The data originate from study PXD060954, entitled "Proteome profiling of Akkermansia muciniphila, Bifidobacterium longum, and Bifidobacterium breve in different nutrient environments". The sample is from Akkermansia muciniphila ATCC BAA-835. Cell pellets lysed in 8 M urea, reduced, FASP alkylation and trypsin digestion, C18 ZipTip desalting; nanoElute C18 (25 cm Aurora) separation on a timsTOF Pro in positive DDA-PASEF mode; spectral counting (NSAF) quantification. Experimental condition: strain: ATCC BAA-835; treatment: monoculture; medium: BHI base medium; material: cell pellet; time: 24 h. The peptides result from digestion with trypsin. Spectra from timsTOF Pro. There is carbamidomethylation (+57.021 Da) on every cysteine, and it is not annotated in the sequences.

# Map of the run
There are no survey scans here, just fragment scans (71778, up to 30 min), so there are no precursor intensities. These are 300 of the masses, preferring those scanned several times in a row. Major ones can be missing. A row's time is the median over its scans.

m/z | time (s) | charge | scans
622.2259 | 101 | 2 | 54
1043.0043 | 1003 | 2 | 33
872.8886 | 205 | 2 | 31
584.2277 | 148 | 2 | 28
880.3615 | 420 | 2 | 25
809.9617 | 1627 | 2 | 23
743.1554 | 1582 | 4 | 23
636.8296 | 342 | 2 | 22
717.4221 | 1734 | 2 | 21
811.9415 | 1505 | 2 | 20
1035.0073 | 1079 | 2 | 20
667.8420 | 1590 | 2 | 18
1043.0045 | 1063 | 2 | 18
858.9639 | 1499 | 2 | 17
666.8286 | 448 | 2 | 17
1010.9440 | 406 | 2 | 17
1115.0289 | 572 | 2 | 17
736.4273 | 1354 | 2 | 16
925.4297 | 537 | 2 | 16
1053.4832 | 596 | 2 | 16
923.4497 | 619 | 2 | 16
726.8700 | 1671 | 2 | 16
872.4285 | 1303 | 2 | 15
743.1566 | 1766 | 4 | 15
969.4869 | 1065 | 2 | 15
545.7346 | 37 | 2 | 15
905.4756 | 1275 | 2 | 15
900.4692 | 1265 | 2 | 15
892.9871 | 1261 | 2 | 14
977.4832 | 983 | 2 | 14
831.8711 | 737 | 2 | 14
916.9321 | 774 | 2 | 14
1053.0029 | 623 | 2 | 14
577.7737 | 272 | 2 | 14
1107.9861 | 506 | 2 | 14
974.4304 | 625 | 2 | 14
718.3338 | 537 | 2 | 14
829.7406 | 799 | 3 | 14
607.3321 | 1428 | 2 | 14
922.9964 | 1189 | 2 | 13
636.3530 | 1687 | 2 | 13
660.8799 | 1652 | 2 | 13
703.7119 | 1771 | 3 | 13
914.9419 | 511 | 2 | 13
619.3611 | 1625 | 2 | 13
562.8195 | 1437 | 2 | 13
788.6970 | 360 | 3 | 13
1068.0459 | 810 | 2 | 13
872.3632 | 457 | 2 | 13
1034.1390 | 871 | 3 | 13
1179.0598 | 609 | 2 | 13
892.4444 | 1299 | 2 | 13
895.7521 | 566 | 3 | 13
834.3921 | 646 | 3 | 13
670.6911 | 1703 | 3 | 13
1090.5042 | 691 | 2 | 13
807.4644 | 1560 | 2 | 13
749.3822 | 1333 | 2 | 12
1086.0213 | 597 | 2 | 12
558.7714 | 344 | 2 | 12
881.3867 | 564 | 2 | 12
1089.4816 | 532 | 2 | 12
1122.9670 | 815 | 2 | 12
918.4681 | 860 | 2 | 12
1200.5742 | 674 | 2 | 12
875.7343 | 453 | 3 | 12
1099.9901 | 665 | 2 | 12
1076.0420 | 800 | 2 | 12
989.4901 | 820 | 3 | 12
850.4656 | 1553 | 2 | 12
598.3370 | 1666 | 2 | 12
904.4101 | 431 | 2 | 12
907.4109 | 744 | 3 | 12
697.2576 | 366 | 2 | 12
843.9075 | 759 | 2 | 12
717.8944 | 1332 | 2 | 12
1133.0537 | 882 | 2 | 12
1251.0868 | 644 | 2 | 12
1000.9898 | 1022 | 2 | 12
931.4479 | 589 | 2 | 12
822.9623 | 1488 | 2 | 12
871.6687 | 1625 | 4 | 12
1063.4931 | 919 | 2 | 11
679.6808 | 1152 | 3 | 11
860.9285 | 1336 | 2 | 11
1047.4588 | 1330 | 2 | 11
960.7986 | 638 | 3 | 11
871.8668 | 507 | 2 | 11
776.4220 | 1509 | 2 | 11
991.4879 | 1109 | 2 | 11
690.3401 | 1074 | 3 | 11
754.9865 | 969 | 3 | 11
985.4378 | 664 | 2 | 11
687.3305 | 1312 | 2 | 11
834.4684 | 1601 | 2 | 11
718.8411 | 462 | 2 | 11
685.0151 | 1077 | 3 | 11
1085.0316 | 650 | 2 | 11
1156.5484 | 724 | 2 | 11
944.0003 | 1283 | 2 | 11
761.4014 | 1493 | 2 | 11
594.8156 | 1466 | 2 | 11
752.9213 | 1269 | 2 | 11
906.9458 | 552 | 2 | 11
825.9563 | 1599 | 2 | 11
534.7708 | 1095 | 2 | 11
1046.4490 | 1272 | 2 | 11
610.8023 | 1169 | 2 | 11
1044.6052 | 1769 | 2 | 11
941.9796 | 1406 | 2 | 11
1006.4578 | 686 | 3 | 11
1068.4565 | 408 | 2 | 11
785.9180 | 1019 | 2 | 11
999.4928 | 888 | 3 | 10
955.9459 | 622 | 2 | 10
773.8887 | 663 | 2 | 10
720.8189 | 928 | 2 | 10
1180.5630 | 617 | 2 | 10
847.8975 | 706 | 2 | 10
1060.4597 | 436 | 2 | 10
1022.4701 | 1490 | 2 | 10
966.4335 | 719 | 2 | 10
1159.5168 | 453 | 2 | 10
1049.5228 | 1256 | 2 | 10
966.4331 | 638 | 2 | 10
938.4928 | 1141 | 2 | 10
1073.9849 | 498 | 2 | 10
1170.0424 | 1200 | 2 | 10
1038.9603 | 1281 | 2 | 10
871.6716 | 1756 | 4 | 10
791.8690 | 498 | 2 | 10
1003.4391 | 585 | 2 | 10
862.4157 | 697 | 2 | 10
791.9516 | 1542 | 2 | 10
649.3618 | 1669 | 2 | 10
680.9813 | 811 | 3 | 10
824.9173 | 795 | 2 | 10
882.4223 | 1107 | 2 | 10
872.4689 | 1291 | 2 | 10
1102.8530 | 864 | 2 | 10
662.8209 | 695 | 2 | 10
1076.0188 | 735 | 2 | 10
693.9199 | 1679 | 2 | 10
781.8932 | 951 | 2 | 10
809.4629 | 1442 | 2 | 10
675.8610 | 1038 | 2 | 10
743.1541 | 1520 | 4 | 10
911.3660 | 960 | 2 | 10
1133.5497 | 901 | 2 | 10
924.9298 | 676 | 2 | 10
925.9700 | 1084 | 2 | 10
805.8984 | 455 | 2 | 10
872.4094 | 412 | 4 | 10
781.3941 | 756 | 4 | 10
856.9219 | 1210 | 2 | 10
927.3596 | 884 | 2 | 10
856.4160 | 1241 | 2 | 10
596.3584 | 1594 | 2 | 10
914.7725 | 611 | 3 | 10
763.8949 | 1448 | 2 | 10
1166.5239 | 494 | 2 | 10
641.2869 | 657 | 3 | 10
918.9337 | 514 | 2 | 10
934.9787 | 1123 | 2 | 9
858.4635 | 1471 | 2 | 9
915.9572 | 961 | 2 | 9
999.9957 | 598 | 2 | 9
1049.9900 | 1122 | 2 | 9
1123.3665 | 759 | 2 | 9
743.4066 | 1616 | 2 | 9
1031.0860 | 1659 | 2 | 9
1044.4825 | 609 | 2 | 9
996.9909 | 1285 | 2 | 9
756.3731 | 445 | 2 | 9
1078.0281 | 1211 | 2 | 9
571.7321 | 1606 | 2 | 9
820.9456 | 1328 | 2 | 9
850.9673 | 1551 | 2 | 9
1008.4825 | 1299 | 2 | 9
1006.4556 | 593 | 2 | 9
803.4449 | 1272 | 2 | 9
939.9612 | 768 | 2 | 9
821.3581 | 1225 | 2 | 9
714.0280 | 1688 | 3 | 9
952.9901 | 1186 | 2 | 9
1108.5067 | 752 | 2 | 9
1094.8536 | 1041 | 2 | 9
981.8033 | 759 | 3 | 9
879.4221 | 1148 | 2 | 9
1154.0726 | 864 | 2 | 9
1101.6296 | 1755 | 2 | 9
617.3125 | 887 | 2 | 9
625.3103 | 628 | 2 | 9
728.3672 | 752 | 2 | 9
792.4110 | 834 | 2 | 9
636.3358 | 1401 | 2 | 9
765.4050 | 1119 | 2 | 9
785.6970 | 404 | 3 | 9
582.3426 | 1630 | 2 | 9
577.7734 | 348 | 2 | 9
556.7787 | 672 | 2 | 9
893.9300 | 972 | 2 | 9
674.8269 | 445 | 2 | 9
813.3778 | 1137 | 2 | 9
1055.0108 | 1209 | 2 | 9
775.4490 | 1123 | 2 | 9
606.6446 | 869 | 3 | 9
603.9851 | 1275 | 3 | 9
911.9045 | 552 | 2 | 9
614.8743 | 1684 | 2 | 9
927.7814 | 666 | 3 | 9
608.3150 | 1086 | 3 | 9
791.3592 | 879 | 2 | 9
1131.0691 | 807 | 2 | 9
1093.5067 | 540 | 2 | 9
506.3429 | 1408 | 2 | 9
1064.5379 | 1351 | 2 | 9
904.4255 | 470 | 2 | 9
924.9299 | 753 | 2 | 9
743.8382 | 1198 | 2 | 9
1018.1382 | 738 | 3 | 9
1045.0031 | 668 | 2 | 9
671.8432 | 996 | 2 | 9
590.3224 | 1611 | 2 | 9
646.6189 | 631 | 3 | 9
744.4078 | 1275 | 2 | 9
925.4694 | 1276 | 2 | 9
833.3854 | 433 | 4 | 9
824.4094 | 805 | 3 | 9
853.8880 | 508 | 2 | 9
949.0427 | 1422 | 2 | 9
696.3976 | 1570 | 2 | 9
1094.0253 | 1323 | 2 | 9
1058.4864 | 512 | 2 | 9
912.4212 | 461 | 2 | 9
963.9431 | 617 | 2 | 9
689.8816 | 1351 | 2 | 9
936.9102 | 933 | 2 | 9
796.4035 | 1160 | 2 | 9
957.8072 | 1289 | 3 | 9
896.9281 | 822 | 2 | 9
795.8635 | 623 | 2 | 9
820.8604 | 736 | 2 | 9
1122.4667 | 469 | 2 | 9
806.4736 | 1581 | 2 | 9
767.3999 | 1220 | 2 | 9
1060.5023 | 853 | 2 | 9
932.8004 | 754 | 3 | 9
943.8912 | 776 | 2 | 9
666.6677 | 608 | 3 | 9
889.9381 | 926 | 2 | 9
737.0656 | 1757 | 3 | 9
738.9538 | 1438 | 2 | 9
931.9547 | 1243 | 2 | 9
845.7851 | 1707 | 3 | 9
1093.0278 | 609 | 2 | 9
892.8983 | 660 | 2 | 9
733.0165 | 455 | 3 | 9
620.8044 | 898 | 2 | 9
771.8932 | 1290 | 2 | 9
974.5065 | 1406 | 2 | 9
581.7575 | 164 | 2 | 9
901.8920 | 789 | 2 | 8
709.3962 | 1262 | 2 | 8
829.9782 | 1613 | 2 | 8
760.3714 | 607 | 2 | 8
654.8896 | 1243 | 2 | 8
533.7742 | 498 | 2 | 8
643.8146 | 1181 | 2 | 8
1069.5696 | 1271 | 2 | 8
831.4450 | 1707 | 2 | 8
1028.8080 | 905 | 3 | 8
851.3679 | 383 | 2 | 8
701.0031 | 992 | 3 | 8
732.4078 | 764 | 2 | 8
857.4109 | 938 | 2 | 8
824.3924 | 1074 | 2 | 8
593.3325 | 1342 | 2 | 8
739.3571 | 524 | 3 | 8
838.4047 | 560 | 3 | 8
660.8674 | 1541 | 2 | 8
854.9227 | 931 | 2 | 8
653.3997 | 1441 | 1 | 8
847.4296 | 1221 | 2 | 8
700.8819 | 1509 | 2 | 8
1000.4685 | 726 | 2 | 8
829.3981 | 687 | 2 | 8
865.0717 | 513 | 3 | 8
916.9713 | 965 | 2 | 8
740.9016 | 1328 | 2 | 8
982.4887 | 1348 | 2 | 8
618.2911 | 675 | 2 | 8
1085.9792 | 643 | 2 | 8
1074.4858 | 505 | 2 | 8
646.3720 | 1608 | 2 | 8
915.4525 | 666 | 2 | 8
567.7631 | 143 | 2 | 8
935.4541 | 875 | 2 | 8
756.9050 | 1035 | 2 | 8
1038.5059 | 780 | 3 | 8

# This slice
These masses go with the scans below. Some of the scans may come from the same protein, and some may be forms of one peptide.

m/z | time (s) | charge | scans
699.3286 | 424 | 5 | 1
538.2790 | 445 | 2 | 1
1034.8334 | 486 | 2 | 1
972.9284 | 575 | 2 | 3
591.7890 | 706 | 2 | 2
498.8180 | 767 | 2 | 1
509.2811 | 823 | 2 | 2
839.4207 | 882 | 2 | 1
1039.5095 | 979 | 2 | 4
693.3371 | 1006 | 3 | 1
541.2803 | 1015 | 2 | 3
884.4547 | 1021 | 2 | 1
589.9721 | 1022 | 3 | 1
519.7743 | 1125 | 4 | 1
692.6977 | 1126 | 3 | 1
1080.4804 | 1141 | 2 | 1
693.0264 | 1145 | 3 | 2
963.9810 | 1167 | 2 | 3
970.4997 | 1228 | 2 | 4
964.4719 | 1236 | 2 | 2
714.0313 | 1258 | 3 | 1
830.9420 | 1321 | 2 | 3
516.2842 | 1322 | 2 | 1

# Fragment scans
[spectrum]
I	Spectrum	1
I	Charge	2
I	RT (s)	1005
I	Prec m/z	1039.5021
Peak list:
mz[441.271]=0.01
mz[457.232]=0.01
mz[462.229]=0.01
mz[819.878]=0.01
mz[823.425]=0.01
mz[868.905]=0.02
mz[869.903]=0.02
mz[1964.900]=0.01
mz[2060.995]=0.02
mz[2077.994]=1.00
Possible peptides:
  ILDVETSTDGSHFTLEGTR, 90%
Protein: UDP-N-acetylmuramate (Amuc_0681, B2UPY3)
Peaks accounted for: precursor at 2077.994, y16^2 at 868.905, y18 at 1964.900, b4 at 441.271, y4 at 462.229, y7 at 823.425

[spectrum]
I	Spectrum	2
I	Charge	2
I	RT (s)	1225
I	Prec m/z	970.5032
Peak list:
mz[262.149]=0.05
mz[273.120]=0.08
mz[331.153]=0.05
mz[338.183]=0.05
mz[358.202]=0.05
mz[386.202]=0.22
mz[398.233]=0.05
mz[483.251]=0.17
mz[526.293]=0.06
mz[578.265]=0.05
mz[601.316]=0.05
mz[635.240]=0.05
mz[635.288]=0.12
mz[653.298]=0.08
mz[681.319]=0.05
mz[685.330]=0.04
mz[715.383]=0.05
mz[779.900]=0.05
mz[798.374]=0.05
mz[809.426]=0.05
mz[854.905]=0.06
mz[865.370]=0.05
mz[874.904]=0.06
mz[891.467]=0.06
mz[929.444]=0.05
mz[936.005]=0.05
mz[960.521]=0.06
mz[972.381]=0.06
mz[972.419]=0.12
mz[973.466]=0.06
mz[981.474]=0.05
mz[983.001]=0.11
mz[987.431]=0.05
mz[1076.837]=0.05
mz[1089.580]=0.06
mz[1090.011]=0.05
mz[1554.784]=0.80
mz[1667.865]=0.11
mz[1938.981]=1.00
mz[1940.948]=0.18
Possible peptides:
  ASNIPPDADVIVIGNAMSR, 90%
Protein: UDP-N-acetylmuramate (Amuc_0681, B2UPY3)
Peaks accounted for: y15 at 1554.784, b4 at 386.202, b5 at 483.251, y6 at 635.288, y16 at 1667.865, b3 at 273.120, y17^2 at 891.467, y9 at 960.521, y5 at 578.265, y2 at 262.149

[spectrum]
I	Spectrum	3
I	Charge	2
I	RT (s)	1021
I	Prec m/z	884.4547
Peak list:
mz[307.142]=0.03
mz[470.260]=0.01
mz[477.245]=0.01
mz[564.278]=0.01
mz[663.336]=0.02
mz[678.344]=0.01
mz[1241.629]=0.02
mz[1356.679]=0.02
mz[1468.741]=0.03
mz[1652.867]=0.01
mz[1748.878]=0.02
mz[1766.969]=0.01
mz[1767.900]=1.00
Possible peptides:
  DALIGGHAQEIVSAVCK, 90%
Protein: UDP-N-acetylmuramate (Amuc_0681, B2UPY3)
Peaks accounted for: precursor at 1767.900, y14 at 1468.741, y2 at 307.142, y11 at 1241.629, y5 at 564.278, y13^2 at 678.344, y4 at 477.245, y16 at 1652.867, b5 at 470.260

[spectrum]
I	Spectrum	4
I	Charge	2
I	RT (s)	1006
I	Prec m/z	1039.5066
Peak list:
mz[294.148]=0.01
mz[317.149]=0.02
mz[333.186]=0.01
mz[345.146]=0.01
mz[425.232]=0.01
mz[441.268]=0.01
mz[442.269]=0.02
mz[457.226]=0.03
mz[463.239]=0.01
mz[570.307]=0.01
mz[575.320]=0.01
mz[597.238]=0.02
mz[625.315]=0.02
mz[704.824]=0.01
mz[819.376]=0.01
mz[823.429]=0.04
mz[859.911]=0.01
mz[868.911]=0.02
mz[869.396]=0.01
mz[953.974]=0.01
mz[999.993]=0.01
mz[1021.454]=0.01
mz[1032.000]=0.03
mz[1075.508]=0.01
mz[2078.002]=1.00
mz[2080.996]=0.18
Same precursor as scan 1 and at about the same time. Recurring here: that scan's b4, y7 and y16^2.
Possible peptides:
  ILDVETSTDGSHFTLEGTR, 90%
Protein: UDP-N-acetylmuramate (Amuc_0681, B2UPY3)
Peaks accounted for: precursor at 2078.002, y7 at 823.429, y16^2 at 868.911, y16-H2O^2 at 859.911, y3 at 333.186, y5 at 575.320, b4 at 441.268, b5 at 570.307, y15^2 at 819.376

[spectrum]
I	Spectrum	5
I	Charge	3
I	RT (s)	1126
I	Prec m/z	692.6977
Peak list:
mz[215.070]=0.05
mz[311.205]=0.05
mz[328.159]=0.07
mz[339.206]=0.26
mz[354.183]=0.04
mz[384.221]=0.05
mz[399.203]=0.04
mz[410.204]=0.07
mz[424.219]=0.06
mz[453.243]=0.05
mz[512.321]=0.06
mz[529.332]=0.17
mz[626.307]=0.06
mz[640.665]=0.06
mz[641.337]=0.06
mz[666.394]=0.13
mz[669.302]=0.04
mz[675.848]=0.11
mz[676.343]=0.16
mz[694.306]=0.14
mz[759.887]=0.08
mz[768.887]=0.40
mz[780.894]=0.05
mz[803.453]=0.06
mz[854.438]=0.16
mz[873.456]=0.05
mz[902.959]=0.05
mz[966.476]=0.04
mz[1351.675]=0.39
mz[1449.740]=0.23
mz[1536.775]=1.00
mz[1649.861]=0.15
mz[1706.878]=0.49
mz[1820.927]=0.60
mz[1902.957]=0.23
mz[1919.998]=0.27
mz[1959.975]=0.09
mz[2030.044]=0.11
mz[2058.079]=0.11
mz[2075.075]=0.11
Possible peptides:
  GVVNGISVVDDFAHHPTAIK, 99%
Protein: UDP-N-acetylmuramate (Amuc_0681, B2UPY3)
Peaks accounted for: y14 at 1536.775, y17 at 1820.927, y16 at 1706.878, y14^2 at 768.887, y18 at 1919.998, y13 at 1449.740, y18-NH3 at 1902.957, y5 at 529.332, y12^2 iso1 at 676.343, y15 at 1649.861, y6 at 666.394, y12^2 at 675.848, y14-H2O^2 at 759.887, b5-NH3 at 410.204, y18^3 at 640.665, y11^2 at 626.307, y7 at 803.453, int VNGI at 384.221

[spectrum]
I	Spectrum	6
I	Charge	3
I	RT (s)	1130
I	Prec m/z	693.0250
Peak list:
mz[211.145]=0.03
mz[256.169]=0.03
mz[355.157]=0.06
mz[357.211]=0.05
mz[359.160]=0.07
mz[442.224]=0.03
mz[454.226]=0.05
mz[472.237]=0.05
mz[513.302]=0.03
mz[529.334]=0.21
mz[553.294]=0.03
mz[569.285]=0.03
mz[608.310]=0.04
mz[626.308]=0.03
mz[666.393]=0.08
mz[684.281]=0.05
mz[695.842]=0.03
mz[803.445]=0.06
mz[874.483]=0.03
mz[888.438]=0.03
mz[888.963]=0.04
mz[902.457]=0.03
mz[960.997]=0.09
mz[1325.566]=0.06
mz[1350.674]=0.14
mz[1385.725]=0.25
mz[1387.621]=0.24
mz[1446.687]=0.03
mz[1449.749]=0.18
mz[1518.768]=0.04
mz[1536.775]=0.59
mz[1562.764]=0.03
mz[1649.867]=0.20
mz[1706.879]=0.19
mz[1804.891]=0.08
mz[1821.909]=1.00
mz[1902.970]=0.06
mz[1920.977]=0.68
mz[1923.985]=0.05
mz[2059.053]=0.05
Relative to scan 5, the neutral mass is about 0.98 Da heavier. Shared peaks include scan 5's y5, y6, y7, y11^2, y13, y14, y15 and y16. Moved by the same mass: that scan's y17 to 1821.909, y18 to 1920.977.
Possible peptides:
  GVVN[Deamidated]GISVVDDFAHHPTAIK, 95%
Protein: UDP-N-acetylmuramate (Amuc_0681, B2UPY3)
Peaks accounted for: y17 at 1821.909, y18 at 1920.977, y14 at 1536.775, y5 at 529.334, y15 at 1649.867, y16 at 1706.879, y13 at 1449.749, y12 at 1350.674, y18^2 at 960.997, y6 at 666.393, y17-NH3 at 1804.891, y7 at 803.445, y18-H2O at 1902.970, int GISV at 357.211, y14-H2O at 1518.768, y11^2 at 626.308, y17-H2O^2 at 902.457, y8 at 874.483, b3 at 256.169

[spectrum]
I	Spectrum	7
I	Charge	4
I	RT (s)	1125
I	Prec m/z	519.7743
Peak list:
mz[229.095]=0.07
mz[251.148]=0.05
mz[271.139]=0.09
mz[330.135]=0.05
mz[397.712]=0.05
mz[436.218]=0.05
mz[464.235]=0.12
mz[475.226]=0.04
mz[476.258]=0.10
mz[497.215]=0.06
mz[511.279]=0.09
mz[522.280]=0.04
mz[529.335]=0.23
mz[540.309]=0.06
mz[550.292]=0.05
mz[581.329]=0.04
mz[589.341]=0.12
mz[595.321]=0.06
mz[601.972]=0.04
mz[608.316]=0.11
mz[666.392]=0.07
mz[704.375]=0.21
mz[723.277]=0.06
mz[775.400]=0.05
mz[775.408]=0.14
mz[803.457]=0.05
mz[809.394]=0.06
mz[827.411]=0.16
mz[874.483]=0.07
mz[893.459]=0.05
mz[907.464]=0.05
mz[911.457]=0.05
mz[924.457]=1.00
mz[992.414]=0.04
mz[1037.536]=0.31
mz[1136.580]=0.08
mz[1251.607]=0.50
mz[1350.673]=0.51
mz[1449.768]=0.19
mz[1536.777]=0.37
Same neutral mass as scan 5, at another charge and at about the same time. The peaks in common include that scan's y5, y6, y7, y13 and y14.
Possible peptides:
  GVVNGISVVDDFAHHPTAIK, 99%
Protein: UDP-N-acetylmuramate (Amuc_0681, B2UPY3)
Peaks accounted for: y12 at 1350.673, y11 at 1251.607, y14 at 1536.777, b11-H2O at 1037.536, y5 at 529.335, y13 at 1449.768, y9^2 at 511.279, int VNG at 271.139, y10 at 1136.580, y8 at 874.483, y6 at 666.392, b6 at 540.309, y7 at 803.457

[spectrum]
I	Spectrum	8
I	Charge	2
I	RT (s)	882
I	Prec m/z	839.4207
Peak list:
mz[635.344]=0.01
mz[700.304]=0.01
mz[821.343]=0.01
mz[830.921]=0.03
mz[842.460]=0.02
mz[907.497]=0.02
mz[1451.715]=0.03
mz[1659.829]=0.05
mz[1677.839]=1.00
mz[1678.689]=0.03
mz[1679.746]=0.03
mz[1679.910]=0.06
Possible peptides: none found

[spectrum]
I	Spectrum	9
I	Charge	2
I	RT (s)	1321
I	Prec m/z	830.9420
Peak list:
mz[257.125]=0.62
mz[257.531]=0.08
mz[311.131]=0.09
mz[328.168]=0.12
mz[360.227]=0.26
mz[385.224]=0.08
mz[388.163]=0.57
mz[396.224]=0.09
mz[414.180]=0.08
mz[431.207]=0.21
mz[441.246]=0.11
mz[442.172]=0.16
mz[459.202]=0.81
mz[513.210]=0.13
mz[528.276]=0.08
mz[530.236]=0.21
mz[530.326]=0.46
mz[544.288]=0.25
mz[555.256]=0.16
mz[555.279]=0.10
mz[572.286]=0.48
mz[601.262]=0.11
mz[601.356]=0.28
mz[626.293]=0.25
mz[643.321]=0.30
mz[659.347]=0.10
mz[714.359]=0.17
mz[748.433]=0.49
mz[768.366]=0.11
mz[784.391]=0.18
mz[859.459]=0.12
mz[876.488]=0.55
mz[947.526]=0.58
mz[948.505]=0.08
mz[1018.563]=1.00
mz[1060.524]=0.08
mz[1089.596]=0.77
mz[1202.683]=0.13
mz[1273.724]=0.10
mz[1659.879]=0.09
Possible peptides:
  NAAMAIAAAQFAGLNVK, 99%
Protein: UDP-N-acetylmuramate (Amuc_0681, B2UPY3)
Peaks accounted for: y10 at 1018.563, b5 at 459.202, y11 at 1089.596, b3 at 257.125, y9 at 947.526, b4 at 388.163, y8 at 876.488, y7 at 748.433, b6 at 572.286, y5 at 530.326, b7 at 643.321, y6 at 601.356, y3 at 360.227, a6 at 544.288, b7-NH3 at 626.293, a5 at 431.207, b8 at 714.359, b6-NH3 at 555.256, b5-NH3 at 442.172, y12 at 1202.683, y8-NH3 at 859.459, b9-NH3 at 768.366, y13 at 1273.724, b11 at 1060.524

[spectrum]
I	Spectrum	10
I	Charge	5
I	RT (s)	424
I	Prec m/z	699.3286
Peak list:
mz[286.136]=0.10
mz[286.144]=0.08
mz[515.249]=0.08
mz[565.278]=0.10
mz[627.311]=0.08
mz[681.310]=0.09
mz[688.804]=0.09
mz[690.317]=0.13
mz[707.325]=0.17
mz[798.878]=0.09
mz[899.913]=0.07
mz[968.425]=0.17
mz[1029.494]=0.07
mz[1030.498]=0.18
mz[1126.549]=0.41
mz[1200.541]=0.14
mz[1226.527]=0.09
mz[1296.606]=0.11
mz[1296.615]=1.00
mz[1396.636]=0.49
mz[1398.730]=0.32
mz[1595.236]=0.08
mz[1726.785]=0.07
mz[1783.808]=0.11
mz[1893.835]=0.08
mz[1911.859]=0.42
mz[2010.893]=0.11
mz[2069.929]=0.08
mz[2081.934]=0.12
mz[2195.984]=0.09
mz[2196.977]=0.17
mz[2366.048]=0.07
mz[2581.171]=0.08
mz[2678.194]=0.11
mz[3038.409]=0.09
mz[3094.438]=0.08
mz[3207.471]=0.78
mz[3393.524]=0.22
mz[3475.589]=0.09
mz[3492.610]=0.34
Possible peptides: unknown

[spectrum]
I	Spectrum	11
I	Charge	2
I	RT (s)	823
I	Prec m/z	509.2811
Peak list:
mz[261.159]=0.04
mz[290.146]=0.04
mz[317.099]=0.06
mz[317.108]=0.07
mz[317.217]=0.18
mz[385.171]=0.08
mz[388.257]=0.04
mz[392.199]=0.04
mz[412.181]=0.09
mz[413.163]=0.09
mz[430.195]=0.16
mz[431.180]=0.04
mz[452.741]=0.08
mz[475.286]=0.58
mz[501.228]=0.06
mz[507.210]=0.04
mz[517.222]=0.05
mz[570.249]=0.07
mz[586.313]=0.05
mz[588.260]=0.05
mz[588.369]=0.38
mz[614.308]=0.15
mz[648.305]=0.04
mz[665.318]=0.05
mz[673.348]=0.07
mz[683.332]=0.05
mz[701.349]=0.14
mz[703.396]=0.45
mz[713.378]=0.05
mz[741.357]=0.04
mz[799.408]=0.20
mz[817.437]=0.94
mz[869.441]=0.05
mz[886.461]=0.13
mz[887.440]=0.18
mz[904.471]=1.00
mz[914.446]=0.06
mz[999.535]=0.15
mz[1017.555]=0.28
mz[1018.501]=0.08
Possible peptides:
  LSNDLSALGK, 99%
Protein: UDP-N-acetylmuramate (Amuc_0681, B2UPY3)
Peaks accounted for: y9 at 904.471, y8 at 817.437, y5 at 475.286, y7 at 703.396, y6 at 588.369, precursor at 1017.555, y9-NH3 at 887.440, y3 at 317.217, b4 at 430.195, b7 at 701.349, y9-H2O at 886.461, b4-NH3 at 413.163, b4-H2O at 412.181, y9^2 at 452.741, a7 at 673.348, int SND at 317.108, b7-H2O at 683.332, y4 at 388.257

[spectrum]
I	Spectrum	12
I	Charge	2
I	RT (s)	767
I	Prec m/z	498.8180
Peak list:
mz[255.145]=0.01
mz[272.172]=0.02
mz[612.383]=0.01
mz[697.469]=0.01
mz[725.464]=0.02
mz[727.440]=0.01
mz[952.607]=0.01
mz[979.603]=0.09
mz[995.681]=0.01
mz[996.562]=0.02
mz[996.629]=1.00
Possible peptides:
  RLTQIIPR, 90%
Protein: UDP-N-acetylmuramate (Amuc_0681, B2UPY3)
Peaks accounted for: precursor at 996.629, b6 at 725.464, y2 at 272.172, y6 at 727.440, a6 at 697.469, y2-NH3 at 255.145, b5 at 612.383

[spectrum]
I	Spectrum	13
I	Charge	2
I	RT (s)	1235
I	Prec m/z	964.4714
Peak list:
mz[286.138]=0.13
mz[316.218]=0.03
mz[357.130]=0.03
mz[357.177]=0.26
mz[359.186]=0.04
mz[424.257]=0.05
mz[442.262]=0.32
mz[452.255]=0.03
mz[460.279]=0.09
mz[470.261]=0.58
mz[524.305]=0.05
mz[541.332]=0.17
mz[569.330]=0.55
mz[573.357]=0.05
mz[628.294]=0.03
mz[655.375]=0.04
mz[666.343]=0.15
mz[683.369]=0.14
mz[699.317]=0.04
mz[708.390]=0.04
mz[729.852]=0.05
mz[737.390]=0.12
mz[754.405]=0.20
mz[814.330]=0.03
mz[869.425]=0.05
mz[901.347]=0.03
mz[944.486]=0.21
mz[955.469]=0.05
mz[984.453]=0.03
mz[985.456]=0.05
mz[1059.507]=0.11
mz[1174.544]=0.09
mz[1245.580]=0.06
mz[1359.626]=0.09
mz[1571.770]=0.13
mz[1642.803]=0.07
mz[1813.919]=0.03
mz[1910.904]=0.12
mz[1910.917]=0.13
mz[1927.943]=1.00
Possible peptides:
  N[Deamidated]GLALVNADDPNCLDVVK, 95%
Protein: UDP-N-acetylmuramate (Amuc_0681, B2UPY3)
Peaks accounted for: precursor at 1927.943, b5 at 470.261, b6 at 569.330, y4-H2O at 442.262, b4 at 357.177, y8 at 944.486, b8 at 754.405, a6 at 541.332, b7-NH3 at 666.343, b7 at 683.369, b3 at 286.138, y14 at 1571.770, b8-NH3 at 737.390, y9 at 1059.507, y10 at 1174.544, y12 at 1359.626, y4 at 460.279, y15 at 1642.803, y11 at 1245.580, b9 at 869.425, precursor-H2O^2 at 955.469, y5 at 573.357, y13^2 at 729.852, a7 at 655.375, b10 at 984.453, b5-H2O at 452.255

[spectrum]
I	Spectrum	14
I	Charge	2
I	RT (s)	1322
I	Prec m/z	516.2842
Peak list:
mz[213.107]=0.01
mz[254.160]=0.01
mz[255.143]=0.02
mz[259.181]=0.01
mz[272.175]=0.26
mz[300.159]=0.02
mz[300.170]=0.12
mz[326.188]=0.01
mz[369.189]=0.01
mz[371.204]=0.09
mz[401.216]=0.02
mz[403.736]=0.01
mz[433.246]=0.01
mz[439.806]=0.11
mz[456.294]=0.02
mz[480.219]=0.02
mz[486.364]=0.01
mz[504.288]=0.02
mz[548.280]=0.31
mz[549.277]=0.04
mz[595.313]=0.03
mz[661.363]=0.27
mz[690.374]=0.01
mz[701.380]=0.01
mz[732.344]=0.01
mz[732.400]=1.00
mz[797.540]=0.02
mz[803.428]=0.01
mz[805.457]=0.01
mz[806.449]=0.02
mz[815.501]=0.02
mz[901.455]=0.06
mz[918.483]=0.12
Possible peptides:
  IWAIFEPR, 99%
Protein: UDP-N-acetylmuramate (Amuc_0681, B2UPY3)
Peaks accounted for: y6 at 732.400, y4 at 548.280, y5 at 661.363, y2 at 272.175, y7 at 918.483, b2 at 300.170, b3 at 371.204, y7-NH3 at 901.455, y3 at 401.216, y2-NH3 at 255.143, y2-H2O at 254.160

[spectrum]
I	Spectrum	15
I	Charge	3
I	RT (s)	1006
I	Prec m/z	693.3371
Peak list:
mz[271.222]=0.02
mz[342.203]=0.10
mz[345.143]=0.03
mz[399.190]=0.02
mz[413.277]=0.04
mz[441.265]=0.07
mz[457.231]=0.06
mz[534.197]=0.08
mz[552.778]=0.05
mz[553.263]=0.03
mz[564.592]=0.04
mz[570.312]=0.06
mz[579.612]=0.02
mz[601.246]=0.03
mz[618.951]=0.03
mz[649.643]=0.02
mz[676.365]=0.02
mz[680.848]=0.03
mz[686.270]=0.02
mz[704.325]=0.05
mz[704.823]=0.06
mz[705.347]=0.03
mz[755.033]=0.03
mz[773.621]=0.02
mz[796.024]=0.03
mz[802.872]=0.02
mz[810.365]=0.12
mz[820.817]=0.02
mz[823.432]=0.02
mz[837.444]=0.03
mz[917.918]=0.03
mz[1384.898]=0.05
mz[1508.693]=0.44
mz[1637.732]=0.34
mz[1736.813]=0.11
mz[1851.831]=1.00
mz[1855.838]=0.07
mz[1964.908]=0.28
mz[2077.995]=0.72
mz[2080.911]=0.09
Same neutral mass as scan 1, at another charge and at about the same time. Recurring here: scan 1's b4, y7 and y18.
Possible peptides:
  ILDVETSTDGSHFTLEGTR, 99%
Protein: UDP-N-acetylmuramate (Amuc_0681, B2UPY3)
Peaks accounted for: y17 at 1851.831, precursor at 2077.995, y14 at 1508.693, y15 at 1637.732, y18 at 1964.908, y15-H2O^2 at 810.365, y16 at 1736.813, b3 at 342.203, b4 at 441.265, int LDVE at 457.231, b5 at 570.312, y13^2 iso1 at 704.823, y13^2 at 704.325, y10^2 at 552.778, a4 at 413.277, y17-NH3^2 at 917.918, y6 at 676.365, y7 at 823.432

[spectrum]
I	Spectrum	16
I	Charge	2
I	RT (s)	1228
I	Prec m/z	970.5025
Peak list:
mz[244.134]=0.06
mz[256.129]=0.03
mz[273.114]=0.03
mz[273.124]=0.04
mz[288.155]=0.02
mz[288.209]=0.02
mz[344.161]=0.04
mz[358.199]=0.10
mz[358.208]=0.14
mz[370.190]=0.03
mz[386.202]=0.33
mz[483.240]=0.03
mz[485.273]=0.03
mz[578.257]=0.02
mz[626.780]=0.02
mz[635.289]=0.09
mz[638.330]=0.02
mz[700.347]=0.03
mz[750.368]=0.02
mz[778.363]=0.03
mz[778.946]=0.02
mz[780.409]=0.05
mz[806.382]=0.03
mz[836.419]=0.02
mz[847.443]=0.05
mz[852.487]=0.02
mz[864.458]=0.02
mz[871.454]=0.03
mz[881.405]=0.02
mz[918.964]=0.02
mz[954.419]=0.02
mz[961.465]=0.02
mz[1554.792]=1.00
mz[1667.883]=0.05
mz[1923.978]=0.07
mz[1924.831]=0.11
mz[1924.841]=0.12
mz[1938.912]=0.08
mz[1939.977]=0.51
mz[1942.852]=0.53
Same precursor as scan 2 and at about the same time. Shared peaks include that scan's b3, b4, y6, y15 and y16.
Possible peptides:
  ASNIPPDADVIVIGNAMSR, 90%
Protein: UDP-N-acetylmuramate (Amuc_0681, B2UPY3)
Peaks accounted for: y15 at 1554.792, precursor at 1939.977, b4 at 386.202, a4 at 358.208, y6 at 635.289, y8 at 847.443, y16 at 1667.883, b3 at 273.124, b9 at 881.405

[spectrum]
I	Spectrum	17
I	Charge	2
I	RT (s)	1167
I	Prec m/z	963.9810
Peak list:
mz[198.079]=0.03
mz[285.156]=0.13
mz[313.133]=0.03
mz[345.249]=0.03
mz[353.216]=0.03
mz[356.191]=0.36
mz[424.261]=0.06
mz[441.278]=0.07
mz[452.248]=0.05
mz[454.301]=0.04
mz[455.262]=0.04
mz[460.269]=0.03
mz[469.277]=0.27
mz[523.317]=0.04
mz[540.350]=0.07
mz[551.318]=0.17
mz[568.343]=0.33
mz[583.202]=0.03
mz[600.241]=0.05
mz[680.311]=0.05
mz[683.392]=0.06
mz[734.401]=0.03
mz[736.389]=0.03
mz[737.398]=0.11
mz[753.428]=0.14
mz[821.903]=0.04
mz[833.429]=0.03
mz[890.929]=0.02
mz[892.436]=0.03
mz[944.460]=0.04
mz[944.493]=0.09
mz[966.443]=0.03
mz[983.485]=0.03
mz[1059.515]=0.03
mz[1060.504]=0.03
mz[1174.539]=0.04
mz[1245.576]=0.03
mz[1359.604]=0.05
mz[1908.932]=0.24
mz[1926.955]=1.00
Compared with scan 13, the neutral mass is about 0.98 Da lighter. The peaks in common include scan 13's y4, y8, y9, y10, y11 and y12. Shifted by that mass: scan 13's b3 to 285.156, b4 to 356.191, b5 to 469.277, b6 to 568.343, b8 to 753.428.
Possible peptides:
  NGLALVNADDPNCLDVVK, 99%
Protein: UDP-N-acetylmuramate (Amuc_0681, B2UPY3)
Peaks accounted for: precursor at 1926.955, b4 at 356.191, b6 at 568.343, b5 at 469.277, b6-NH3 at 551.318, b8 at 753.428, b3 at 285.156, y8 at 944.493, a5 at 441.278, a6 at 540.350, b5-NH3 at 452.248, int PNCLD at 600.241, y12^2 at 680.311, y12 at 1359.604, y15^2 at 821.903, y10 at 1174.539, y9 at 1059.515, y4 at 460.269, b8-NH3 at 736.389, y11 at 1245.576, y3 at 345.249, b10-NH3 at 966.443, b10 at 983.485

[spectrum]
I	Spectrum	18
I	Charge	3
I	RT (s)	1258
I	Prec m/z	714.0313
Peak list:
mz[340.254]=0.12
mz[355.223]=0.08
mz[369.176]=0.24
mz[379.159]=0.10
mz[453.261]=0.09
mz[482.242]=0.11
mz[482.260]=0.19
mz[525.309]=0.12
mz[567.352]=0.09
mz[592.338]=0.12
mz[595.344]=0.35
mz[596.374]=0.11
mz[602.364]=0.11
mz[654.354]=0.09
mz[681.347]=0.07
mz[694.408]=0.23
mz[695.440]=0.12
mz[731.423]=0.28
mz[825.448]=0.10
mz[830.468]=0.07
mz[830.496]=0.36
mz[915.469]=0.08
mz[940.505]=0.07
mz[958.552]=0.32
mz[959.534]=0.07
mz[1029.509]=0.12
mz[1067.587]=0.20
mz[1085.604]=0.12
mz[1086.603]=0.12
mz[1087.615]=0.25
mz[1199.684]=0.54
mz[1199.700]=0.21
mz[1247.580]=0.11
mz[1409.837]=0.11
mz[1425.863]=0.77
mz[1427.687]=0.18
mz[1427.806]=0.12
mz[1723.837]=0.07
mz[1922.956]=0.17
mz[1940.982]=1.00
Possible peptides:
  AQPGDVILVMSNGGFEGIHAK, 90%
Protein: UDP-N-acetylmuramate (Amuc_0681, B2UPY3)
Peaks accounted for: y19 at 1940.982, int PGDVIL at 595.344, int PGDV at 369.176, int PGDVI at 482.260, b19 at 1922.956, y5 at 525.309, y10 at 1029.509, y12 at 1247.580, y6 at 654.354, y9 at 915.469, b7 at 681.347
Further peaks fit a co-eluting peptide: IILQQVQTELLK, charge 2, m/z 713.44; its peaks: b5 at 596.374, b6 at 695.440, y6 at 731.423, y7 at 830.496, y8 at 958.552, y10 at 1199.700

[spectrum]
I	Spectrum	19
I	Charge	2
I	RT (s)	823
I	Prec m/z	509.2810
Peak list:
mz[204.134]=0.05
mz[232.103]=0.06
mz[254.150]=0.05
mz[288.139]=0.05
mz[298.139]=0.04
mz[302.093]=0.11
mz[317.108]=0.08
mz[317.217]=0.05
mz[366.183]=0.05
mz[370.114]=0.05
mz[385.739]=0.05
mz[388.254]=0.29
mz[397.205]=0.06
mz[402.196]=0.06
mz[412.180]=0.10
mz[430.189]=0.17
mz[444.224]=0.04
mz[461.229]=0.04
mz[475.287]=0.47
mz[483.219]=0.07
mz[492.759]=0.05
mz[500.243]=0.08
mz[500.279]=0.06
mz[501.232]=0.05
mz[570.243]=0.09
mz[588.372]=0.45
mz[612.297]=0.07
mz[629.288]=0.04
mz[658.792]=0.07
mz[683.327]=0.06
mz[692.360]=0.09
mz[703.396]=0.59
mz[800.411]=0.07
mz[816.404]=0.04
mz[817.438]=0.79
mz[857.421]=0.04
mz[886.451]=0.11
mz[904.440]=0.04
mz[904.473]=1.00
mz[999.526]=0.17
Same precursor as scan 11 and at about the same time. The peaks in common include scan 11's b4, y3, y4, y5, y6, y7, y8 and y9.
Possible peptides:
  LSNDLSALGK, 99%
Protein: UDP-N-acetylmuramate (Amuc_0681, B2UPY3)
Peaks accounted for: y9 at 904.473, y8 at 817.438, y7 at 703.396, y5 at 475.287, y6 at 588.372, y4 at 388.254, b4 at 430.189, y9-H2O at 886.451, b4-H2O at 412.180, int SND at 317.108, b6-H2O at 612.297, y8-NH3 at 800.411, a4 at 402.196, b7-H2O at 683.327, precursor-H2O^2 at 500.279, y3 at 317.217, y2 at 204.134, b3-NH3 at 298.139, y9-NH3^2 at 444.224

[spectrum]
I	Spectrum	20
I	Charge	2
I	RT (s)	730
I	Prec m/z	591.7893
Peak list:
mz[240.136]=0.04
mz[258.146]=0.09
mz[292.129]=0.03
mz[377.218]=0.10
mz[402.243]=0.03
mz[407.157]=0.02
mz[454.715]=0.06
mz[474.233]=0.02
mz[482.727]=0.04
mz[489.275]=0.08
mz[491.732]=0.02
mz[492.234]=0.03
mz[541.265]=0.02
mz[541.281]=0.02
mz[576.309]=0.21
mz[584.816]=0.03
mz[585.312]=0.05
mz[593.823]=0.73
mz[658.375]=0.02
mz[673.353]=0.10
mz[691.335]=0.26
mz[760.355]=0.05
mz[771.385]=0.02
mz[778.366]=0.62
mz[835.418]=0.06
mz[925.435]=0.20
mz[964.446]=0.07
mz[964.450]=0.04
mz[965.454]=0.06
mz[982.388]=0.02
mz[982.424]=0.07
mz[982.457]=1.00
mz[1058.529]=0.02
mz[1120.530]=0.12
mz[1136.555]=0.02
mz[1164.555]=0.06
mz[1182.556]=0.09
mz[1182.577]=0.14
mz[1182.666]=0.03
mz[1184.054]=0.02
Possible peptides:
  TVGFSDSSNIR, 99%
Protein: UDP-N-acetylmuramate (Amuc_0681, B2UPY3)
Peaks accounted for: y9 at 982.457, y7 at 778.366, y6 at 691.335, y5 at 576.309, y8 at 925.435, precursor at 1182.577, b3 at 258.146, y4 at 489.275, y7-H2O at 760.355, y9-H2O at 964.450, b3-H2O at 240.136, y9-H2O^2 at 482.727, int GFS at 292.129, y3 at 402.243, y10^2 at 541.265, b5-H2O at 474.233, int GFSD at 407.157, y9^2 at 491.732

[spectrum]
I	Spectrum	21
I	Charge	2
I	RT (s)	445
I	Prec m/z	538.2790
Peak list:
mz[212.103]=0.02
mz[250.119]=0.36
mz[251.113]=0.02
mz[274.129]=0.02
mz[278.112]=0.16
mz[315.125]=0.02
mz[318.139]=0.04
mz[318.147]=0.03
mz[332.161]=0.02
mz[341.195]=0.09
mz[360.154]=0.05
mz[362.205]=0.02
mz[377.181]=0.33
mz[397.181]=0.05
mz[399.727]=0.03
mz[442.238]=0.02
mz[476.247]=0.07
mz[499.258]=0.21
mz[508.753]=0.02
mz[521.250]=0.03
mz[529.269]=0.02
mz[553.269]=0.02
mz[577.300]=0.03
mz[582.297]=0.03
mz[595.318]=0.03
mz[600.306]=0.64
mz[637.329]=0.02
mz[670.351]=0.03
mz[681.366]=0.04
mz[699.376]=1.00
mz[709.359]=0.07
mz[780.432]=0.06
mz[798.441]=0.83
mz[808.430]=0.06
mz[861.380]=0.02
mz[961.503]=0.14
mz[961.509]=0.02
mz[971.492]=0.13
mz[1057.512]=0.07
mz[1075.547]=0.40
Possible peptides:
  NYVVTGTHGK, 99%
Protein: UDP-N-acetylmuramate (Amuc_0681, B2UPY3)
Peaks accounted for: y7 at 699.376, y8 at 798.441, y6 at 600.306, precursor at 1075.547, a2 at 250.119, b3 at 377.181, y5 at 499.258, b2 at 278.112, y3 at 341.195, b4 at 476.247, y8-H2O at 780.432, b3-NH3 at 360.154, int TGTH at 397.181, y7-H2O at 681.366, b5 at 577.300, y8^2 at 399.727, y6-H2O at 582.297, int YVV at 362.205, y9 at 961.509, y4 at 442.238, precursor-H2O^2 at 529.269

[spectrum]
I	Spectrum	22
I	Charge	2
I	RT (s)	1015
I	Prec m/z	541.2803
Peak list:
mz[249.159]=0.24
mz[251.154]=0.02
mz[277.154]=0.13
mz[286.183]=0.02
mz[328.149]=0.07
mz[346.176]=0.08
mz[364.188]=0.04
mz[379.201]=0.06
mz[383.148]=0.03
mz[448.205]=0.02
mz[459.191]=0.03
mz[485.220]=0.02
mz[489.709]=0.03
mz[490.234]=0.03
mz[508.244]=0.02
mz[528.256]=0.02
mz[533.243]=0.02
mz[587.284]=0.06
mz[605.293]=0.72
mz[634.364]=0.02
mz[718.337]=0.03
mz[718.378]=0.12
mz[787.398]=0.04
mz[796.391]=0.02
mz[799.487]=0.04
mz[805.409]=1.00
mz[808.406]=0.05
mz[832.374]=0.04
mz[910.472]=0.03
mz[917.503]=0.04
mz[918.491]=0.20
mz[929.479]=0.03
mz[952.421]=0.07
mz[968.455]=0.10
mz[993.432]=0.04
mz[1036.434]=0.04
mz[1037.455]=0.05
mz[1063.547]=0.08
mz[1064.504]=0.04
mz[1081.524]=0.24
Possible peptides:
  YLSLPETMK, 99%
Protein: UDP-N-acetylmuramate (Amuc_0681, B2UPY3)
Peaks accounted for: y7 at 805.409, y5 at 605.293, a2 at 249.159, y8 at 918.491, b2 at 277.154, y6 at 718.378, b3-H2O at 346.176, int PET at 328.149, y3 at 379.201, y5-H2O at 587.284, y7-H2O at 787.398, b3 at 364.188, int PETM at 459.191, y4-H2O at 490.234, y4 at 508.244

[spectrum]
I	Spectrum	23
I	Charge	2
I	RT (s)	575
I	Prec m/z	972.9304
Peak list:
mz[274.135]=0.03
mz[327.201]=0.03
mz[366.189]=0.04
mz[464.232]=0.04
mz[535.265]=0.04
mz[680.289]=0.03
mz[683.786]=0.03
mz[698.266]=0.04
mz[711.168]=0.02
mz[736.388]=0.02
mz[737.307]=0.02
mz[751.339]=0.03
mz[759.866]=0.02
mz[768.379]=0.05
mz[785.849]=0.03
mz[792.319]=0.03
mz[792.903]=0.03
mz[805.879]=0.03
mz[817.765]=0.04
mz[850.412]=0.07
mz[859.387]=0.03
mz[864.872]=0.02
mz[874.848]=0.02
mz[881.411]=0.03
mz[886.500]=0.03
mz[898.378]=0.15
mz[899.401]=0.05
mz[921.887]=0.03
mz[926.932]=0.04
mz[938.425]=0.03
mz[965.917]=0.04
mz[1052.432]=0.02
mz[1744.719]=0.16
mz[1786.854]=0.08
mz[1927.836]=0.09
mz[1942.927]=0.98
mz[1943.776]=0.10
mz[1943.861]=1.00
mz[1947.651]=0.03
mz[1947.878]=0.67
Possible peptides:
  YLASVDMDGCPEEFRR, 60%
  something else, 40%
Protein: Uncharacterized protein (Amuc_1066, B2UR07), if the peptide is right
Peaks accounted for: y5 at 736.388

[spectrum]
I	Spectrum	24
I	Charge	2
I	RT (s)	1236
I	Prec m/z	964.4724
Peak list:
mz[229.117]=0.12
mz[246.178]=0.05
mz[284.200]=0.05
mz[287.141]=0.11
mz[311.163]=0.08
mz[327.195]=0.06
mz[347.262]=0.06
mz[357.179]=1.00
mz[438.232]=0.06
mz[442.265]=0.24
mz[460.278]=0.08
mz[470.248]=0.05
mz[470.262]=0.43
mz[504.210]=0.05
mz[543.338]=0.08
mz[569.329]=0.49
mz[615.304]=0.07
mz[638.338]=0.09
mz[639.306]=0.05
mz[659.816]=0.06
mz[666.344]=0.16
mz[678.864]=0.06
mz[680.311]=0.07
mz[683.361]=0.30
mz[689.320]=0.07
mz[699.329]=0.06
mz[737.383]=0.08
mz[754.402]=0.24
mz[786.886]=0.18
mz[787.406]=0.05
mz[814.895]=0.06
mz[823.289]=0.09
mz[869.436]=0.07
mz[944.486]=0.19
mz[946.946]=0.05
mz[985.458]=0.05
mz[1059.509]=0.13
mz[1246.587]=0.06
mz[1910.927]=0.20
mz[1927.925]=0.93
Same precursor as scan 13 and at about the same time. Shared peaks include scan 13's b5, b6, b7, b8, b9, y4, y8 and y9.
Possible peptides:
  N[Deamidated]GLALVNADDPNCLDVVK, 98%
Protein: UDP-N-acetylmuramate (Amuc_0681, B2UPY3)
Peaks accounted for: b4 at 357.179, b6 at 569.329, b5 at 470.262, b7 at 683.361, b8 at 754.402, y4-H2O at 442.265, y8 at 944.486, b7-NH3 at 666.344, y9 at 1059.509, int LD at 229.117, y4 at 460.278, b8-NH3 at 737.383, y12^2 at 680.311, b9 at 869.436, y2 at 246.178

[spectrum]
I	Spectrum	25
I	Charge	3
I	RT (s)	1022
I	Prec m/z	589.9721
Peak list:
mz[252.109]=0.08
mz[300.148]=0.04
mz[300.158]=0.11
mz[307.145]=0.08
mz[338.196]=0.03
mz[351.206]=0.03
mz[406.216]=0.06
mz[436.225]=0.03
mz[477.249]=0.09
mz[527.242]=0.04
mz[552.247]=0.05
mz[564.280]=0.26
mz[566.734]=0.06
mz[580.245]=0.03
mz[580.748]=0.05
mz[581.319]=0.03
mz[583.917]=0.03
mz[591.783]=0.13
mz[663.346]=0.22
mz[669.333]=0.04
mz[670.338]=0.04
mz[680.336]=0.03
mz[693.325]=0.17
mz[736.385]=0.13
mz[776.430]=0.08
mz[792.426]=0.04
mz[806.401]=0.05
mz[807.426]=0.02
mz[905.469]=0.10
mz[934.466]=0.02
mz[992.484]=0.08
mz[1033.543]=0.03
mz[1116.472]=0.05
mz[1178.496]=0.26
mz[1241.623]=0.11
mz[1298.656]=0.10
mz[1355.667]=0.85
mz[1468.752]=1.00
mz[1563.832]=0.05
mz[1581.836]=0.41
Same neutral mass as scan 3, at another charge and at about the same time. The peaks in common include that scan's y2, y4, y5, y11 and y14.
Possible peptides:
  DALIGGHAQEIVSAVCK, 99%
Protein: UDP-N-acetylmuramate (Amuc_0681, B2UPY3)
Peaks accounted for: y14 at 1468.752, y13 at 1355.667, y15 at 1581.836, y5 at 564.280, y6 at 663.346, b3 at 300.158, y11 at 1241.623, y12 at 1298.656, y8 at 905.469, y4 at 477.249, y7 at 776.430, y2 at 307.145, int GGH at 252.109, b10 at 992.484, y3 at 406.216, y15-H2O at 1563.832, y13-H2O^2 at 669.333, y9 at 1033.543

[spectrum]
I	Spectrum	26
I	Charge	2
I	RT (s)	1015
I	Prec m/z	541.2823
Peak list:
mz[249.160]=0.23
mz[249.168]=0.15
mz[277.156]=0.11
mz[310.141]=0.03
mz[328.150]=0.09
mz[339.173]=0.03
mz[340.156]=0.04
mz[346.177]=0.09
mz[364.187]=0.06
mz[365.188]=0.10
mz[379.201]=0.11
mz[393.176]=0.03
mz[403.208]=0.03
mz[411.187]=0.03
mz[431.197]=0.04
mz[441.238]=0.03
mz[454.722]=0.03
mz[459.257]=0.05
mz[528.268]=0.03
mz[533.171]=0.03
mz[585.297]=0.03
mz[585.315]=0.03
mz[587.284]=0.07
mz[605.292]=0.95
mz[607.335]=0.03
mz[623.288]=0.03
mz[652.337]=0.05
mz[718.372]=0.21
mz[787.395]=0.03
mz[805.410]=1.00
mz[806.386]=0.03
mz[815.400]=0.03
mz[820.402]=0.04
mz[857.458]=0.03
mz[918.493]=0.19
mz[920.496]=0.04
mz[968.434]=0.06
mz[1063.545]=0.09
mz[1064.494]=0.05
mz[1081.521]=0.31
The same precursor as scan 22 and at about the same time. Shared peaks include scan 22's b2, b3, y3, y5, y6, y7 and y8.
Possible peptides:
  YLSLPETMK, 99%
Protein: UDP-N-acetylmuramate (Amuc_0681, B2UPY3)
Peaks accounted for: y7 at 805.410, y5 at 605.292, a2 at 249.160, y6 at 718.372, y8 at 918.493, b2 at 277.156, y3 at 379.201, b3-H2O at 346.177, int PET at 328.150, y5-H2O at 587.284, b3 at 364.187, b4-H2O at 459.257, y7-H2O at 787.395, int PET-H2O at 310.141, y7^2 at 403.208

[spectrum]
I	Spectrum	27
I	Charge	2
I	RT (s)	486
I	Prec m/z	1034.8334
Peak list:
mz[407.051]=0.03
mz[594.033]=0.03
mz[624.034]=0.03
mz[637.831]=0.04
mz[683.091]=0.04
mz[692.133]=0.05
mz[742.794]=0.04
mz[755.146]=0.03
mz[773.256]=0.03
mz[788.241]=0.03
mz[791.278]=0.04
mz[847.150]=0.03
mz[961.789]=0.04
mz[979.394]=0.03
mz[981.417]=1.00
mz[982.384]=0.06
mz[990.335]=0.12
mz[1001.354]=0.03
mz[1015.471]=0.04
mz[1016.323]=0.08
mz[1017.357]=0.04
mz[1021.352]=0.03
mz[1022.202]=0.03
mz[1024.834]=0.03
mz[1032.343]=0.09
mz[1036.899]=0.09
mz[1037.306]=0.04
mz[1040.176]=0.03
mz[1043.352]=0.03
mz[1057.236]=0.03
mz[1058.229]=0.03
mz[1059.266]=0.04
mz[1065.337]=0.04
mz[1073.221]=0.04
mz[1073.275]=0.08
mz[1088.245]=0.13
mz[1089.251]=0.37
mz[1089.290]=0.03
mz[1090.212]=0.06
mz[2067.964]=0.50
Possible peptides: unidentified

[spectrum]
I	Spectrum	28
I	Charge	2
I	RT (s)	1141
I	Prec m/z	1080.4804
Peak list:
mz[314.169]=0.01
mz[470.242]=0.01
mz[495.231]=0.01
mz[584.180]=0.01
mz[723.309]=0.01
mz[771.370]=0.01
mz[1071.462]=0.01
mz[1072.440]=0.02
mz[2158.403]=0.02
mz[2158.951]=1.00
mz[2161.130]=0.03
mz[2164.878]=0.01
Possible peptides: unassigned

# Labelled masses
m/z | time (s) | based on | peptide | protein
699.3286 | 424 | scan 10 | no label | -
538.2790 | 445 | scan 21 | NYVVTGTHGK | UDP-N-acetylmuramate (B2UPY3)
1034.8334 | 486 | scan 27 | no label | -
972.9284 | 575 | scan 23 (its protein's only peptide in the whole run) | YLASVDMDGCPEEFRR (uncertain) | Uncharacterized protein (B2UR07), if the peptide is right (rests on one peptide)
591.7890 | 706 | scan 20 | TVGFSDSSNIR | UDP-N-acetylmuramate (B2UPY3)
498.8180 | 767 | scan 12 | RLTQIIPR | UDP-N-acetylmuramate (B2UPY3)
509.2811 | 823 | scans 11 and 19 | LSNDLSALGK | UDP-N-acetylmuramate (B2UPY3)
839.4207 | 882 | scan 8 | no label | -
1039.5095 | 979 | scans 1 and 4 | ILDVETSTDGSHFTLEGTR | UDP-N-acetylmuramate (B2UPY3)
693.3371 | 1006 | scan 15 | ILDVETSTDGSHFTLEGTR | UDP-N-acetylmuramate (B2UPY3)
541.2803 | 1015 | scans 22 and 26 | YLSLPETMK | UDP-N-acetylmuramate (B2UPY3)
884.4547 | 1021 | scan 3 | DALIGGHAQEIVSAVCK | UDP-N-acetylmuramate (B2UPY3)
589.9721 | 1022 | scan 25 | DALIGGHAQEIVSAVCK | UDP-N-acetylmuramate (B2UPY3)
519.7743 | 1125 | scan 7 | GVVNGISVVDDFAHHPTAIK | UDP-N-acetylmuramate (B2UPY3)
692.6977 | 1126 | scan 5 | GVVNGISVVDDFAHHPTAIK | UDP-N-acetylmuramate (B2UPY3)
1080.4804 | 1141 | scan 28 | no label | -
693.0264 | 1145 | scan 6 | GVVN[Deamidated]GISVVDDFAHHPTAIK | UDP-N-acetylmuramate (B2UPY3)
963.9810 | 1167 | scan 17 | NGLALVNADDPNCLDVVK | UDP-N-acetylmuramate (B2UPY3)
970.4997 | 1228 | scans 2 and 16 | ASNIPPDADVIVIGNAMSR | UDP-N-acetylmuramate (B2UPY3)
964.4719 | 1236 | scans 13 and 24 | N[Deamidated]GLALVNADDPNCLDVVK | UDP-N-acetylmuramate (B2UPY3)
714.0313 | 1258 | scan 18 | AQPGDVILVMSNGGFEGIHAK | UDP-N-acetylmuramate (B2UPY3)
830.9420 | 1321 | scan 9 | NAAMAIAAAQFAGLNVK | UDP-N-acetylmuramate (B2UPY3)
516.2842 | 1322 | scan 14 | IWAIFEPR | UDP-N-acetylmuramate (B2UPY3)

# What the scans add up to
- Scans 1, 2, 3, 4, 5, 6, 7, 9, 11, 12, 13, 14, 15, 16, 17, 18, 19, 20, 21, 22, 24, 25 and 26: 13 peptides of UDP-N-acetylmuramate (Amuc_0681, B2UPY3). These scans cover residues 57-75, 90-98, 107-116, 208-233, 241-270, 283-299, 319-338, 353-360, 405-431 and 433-453 of its 460 residues.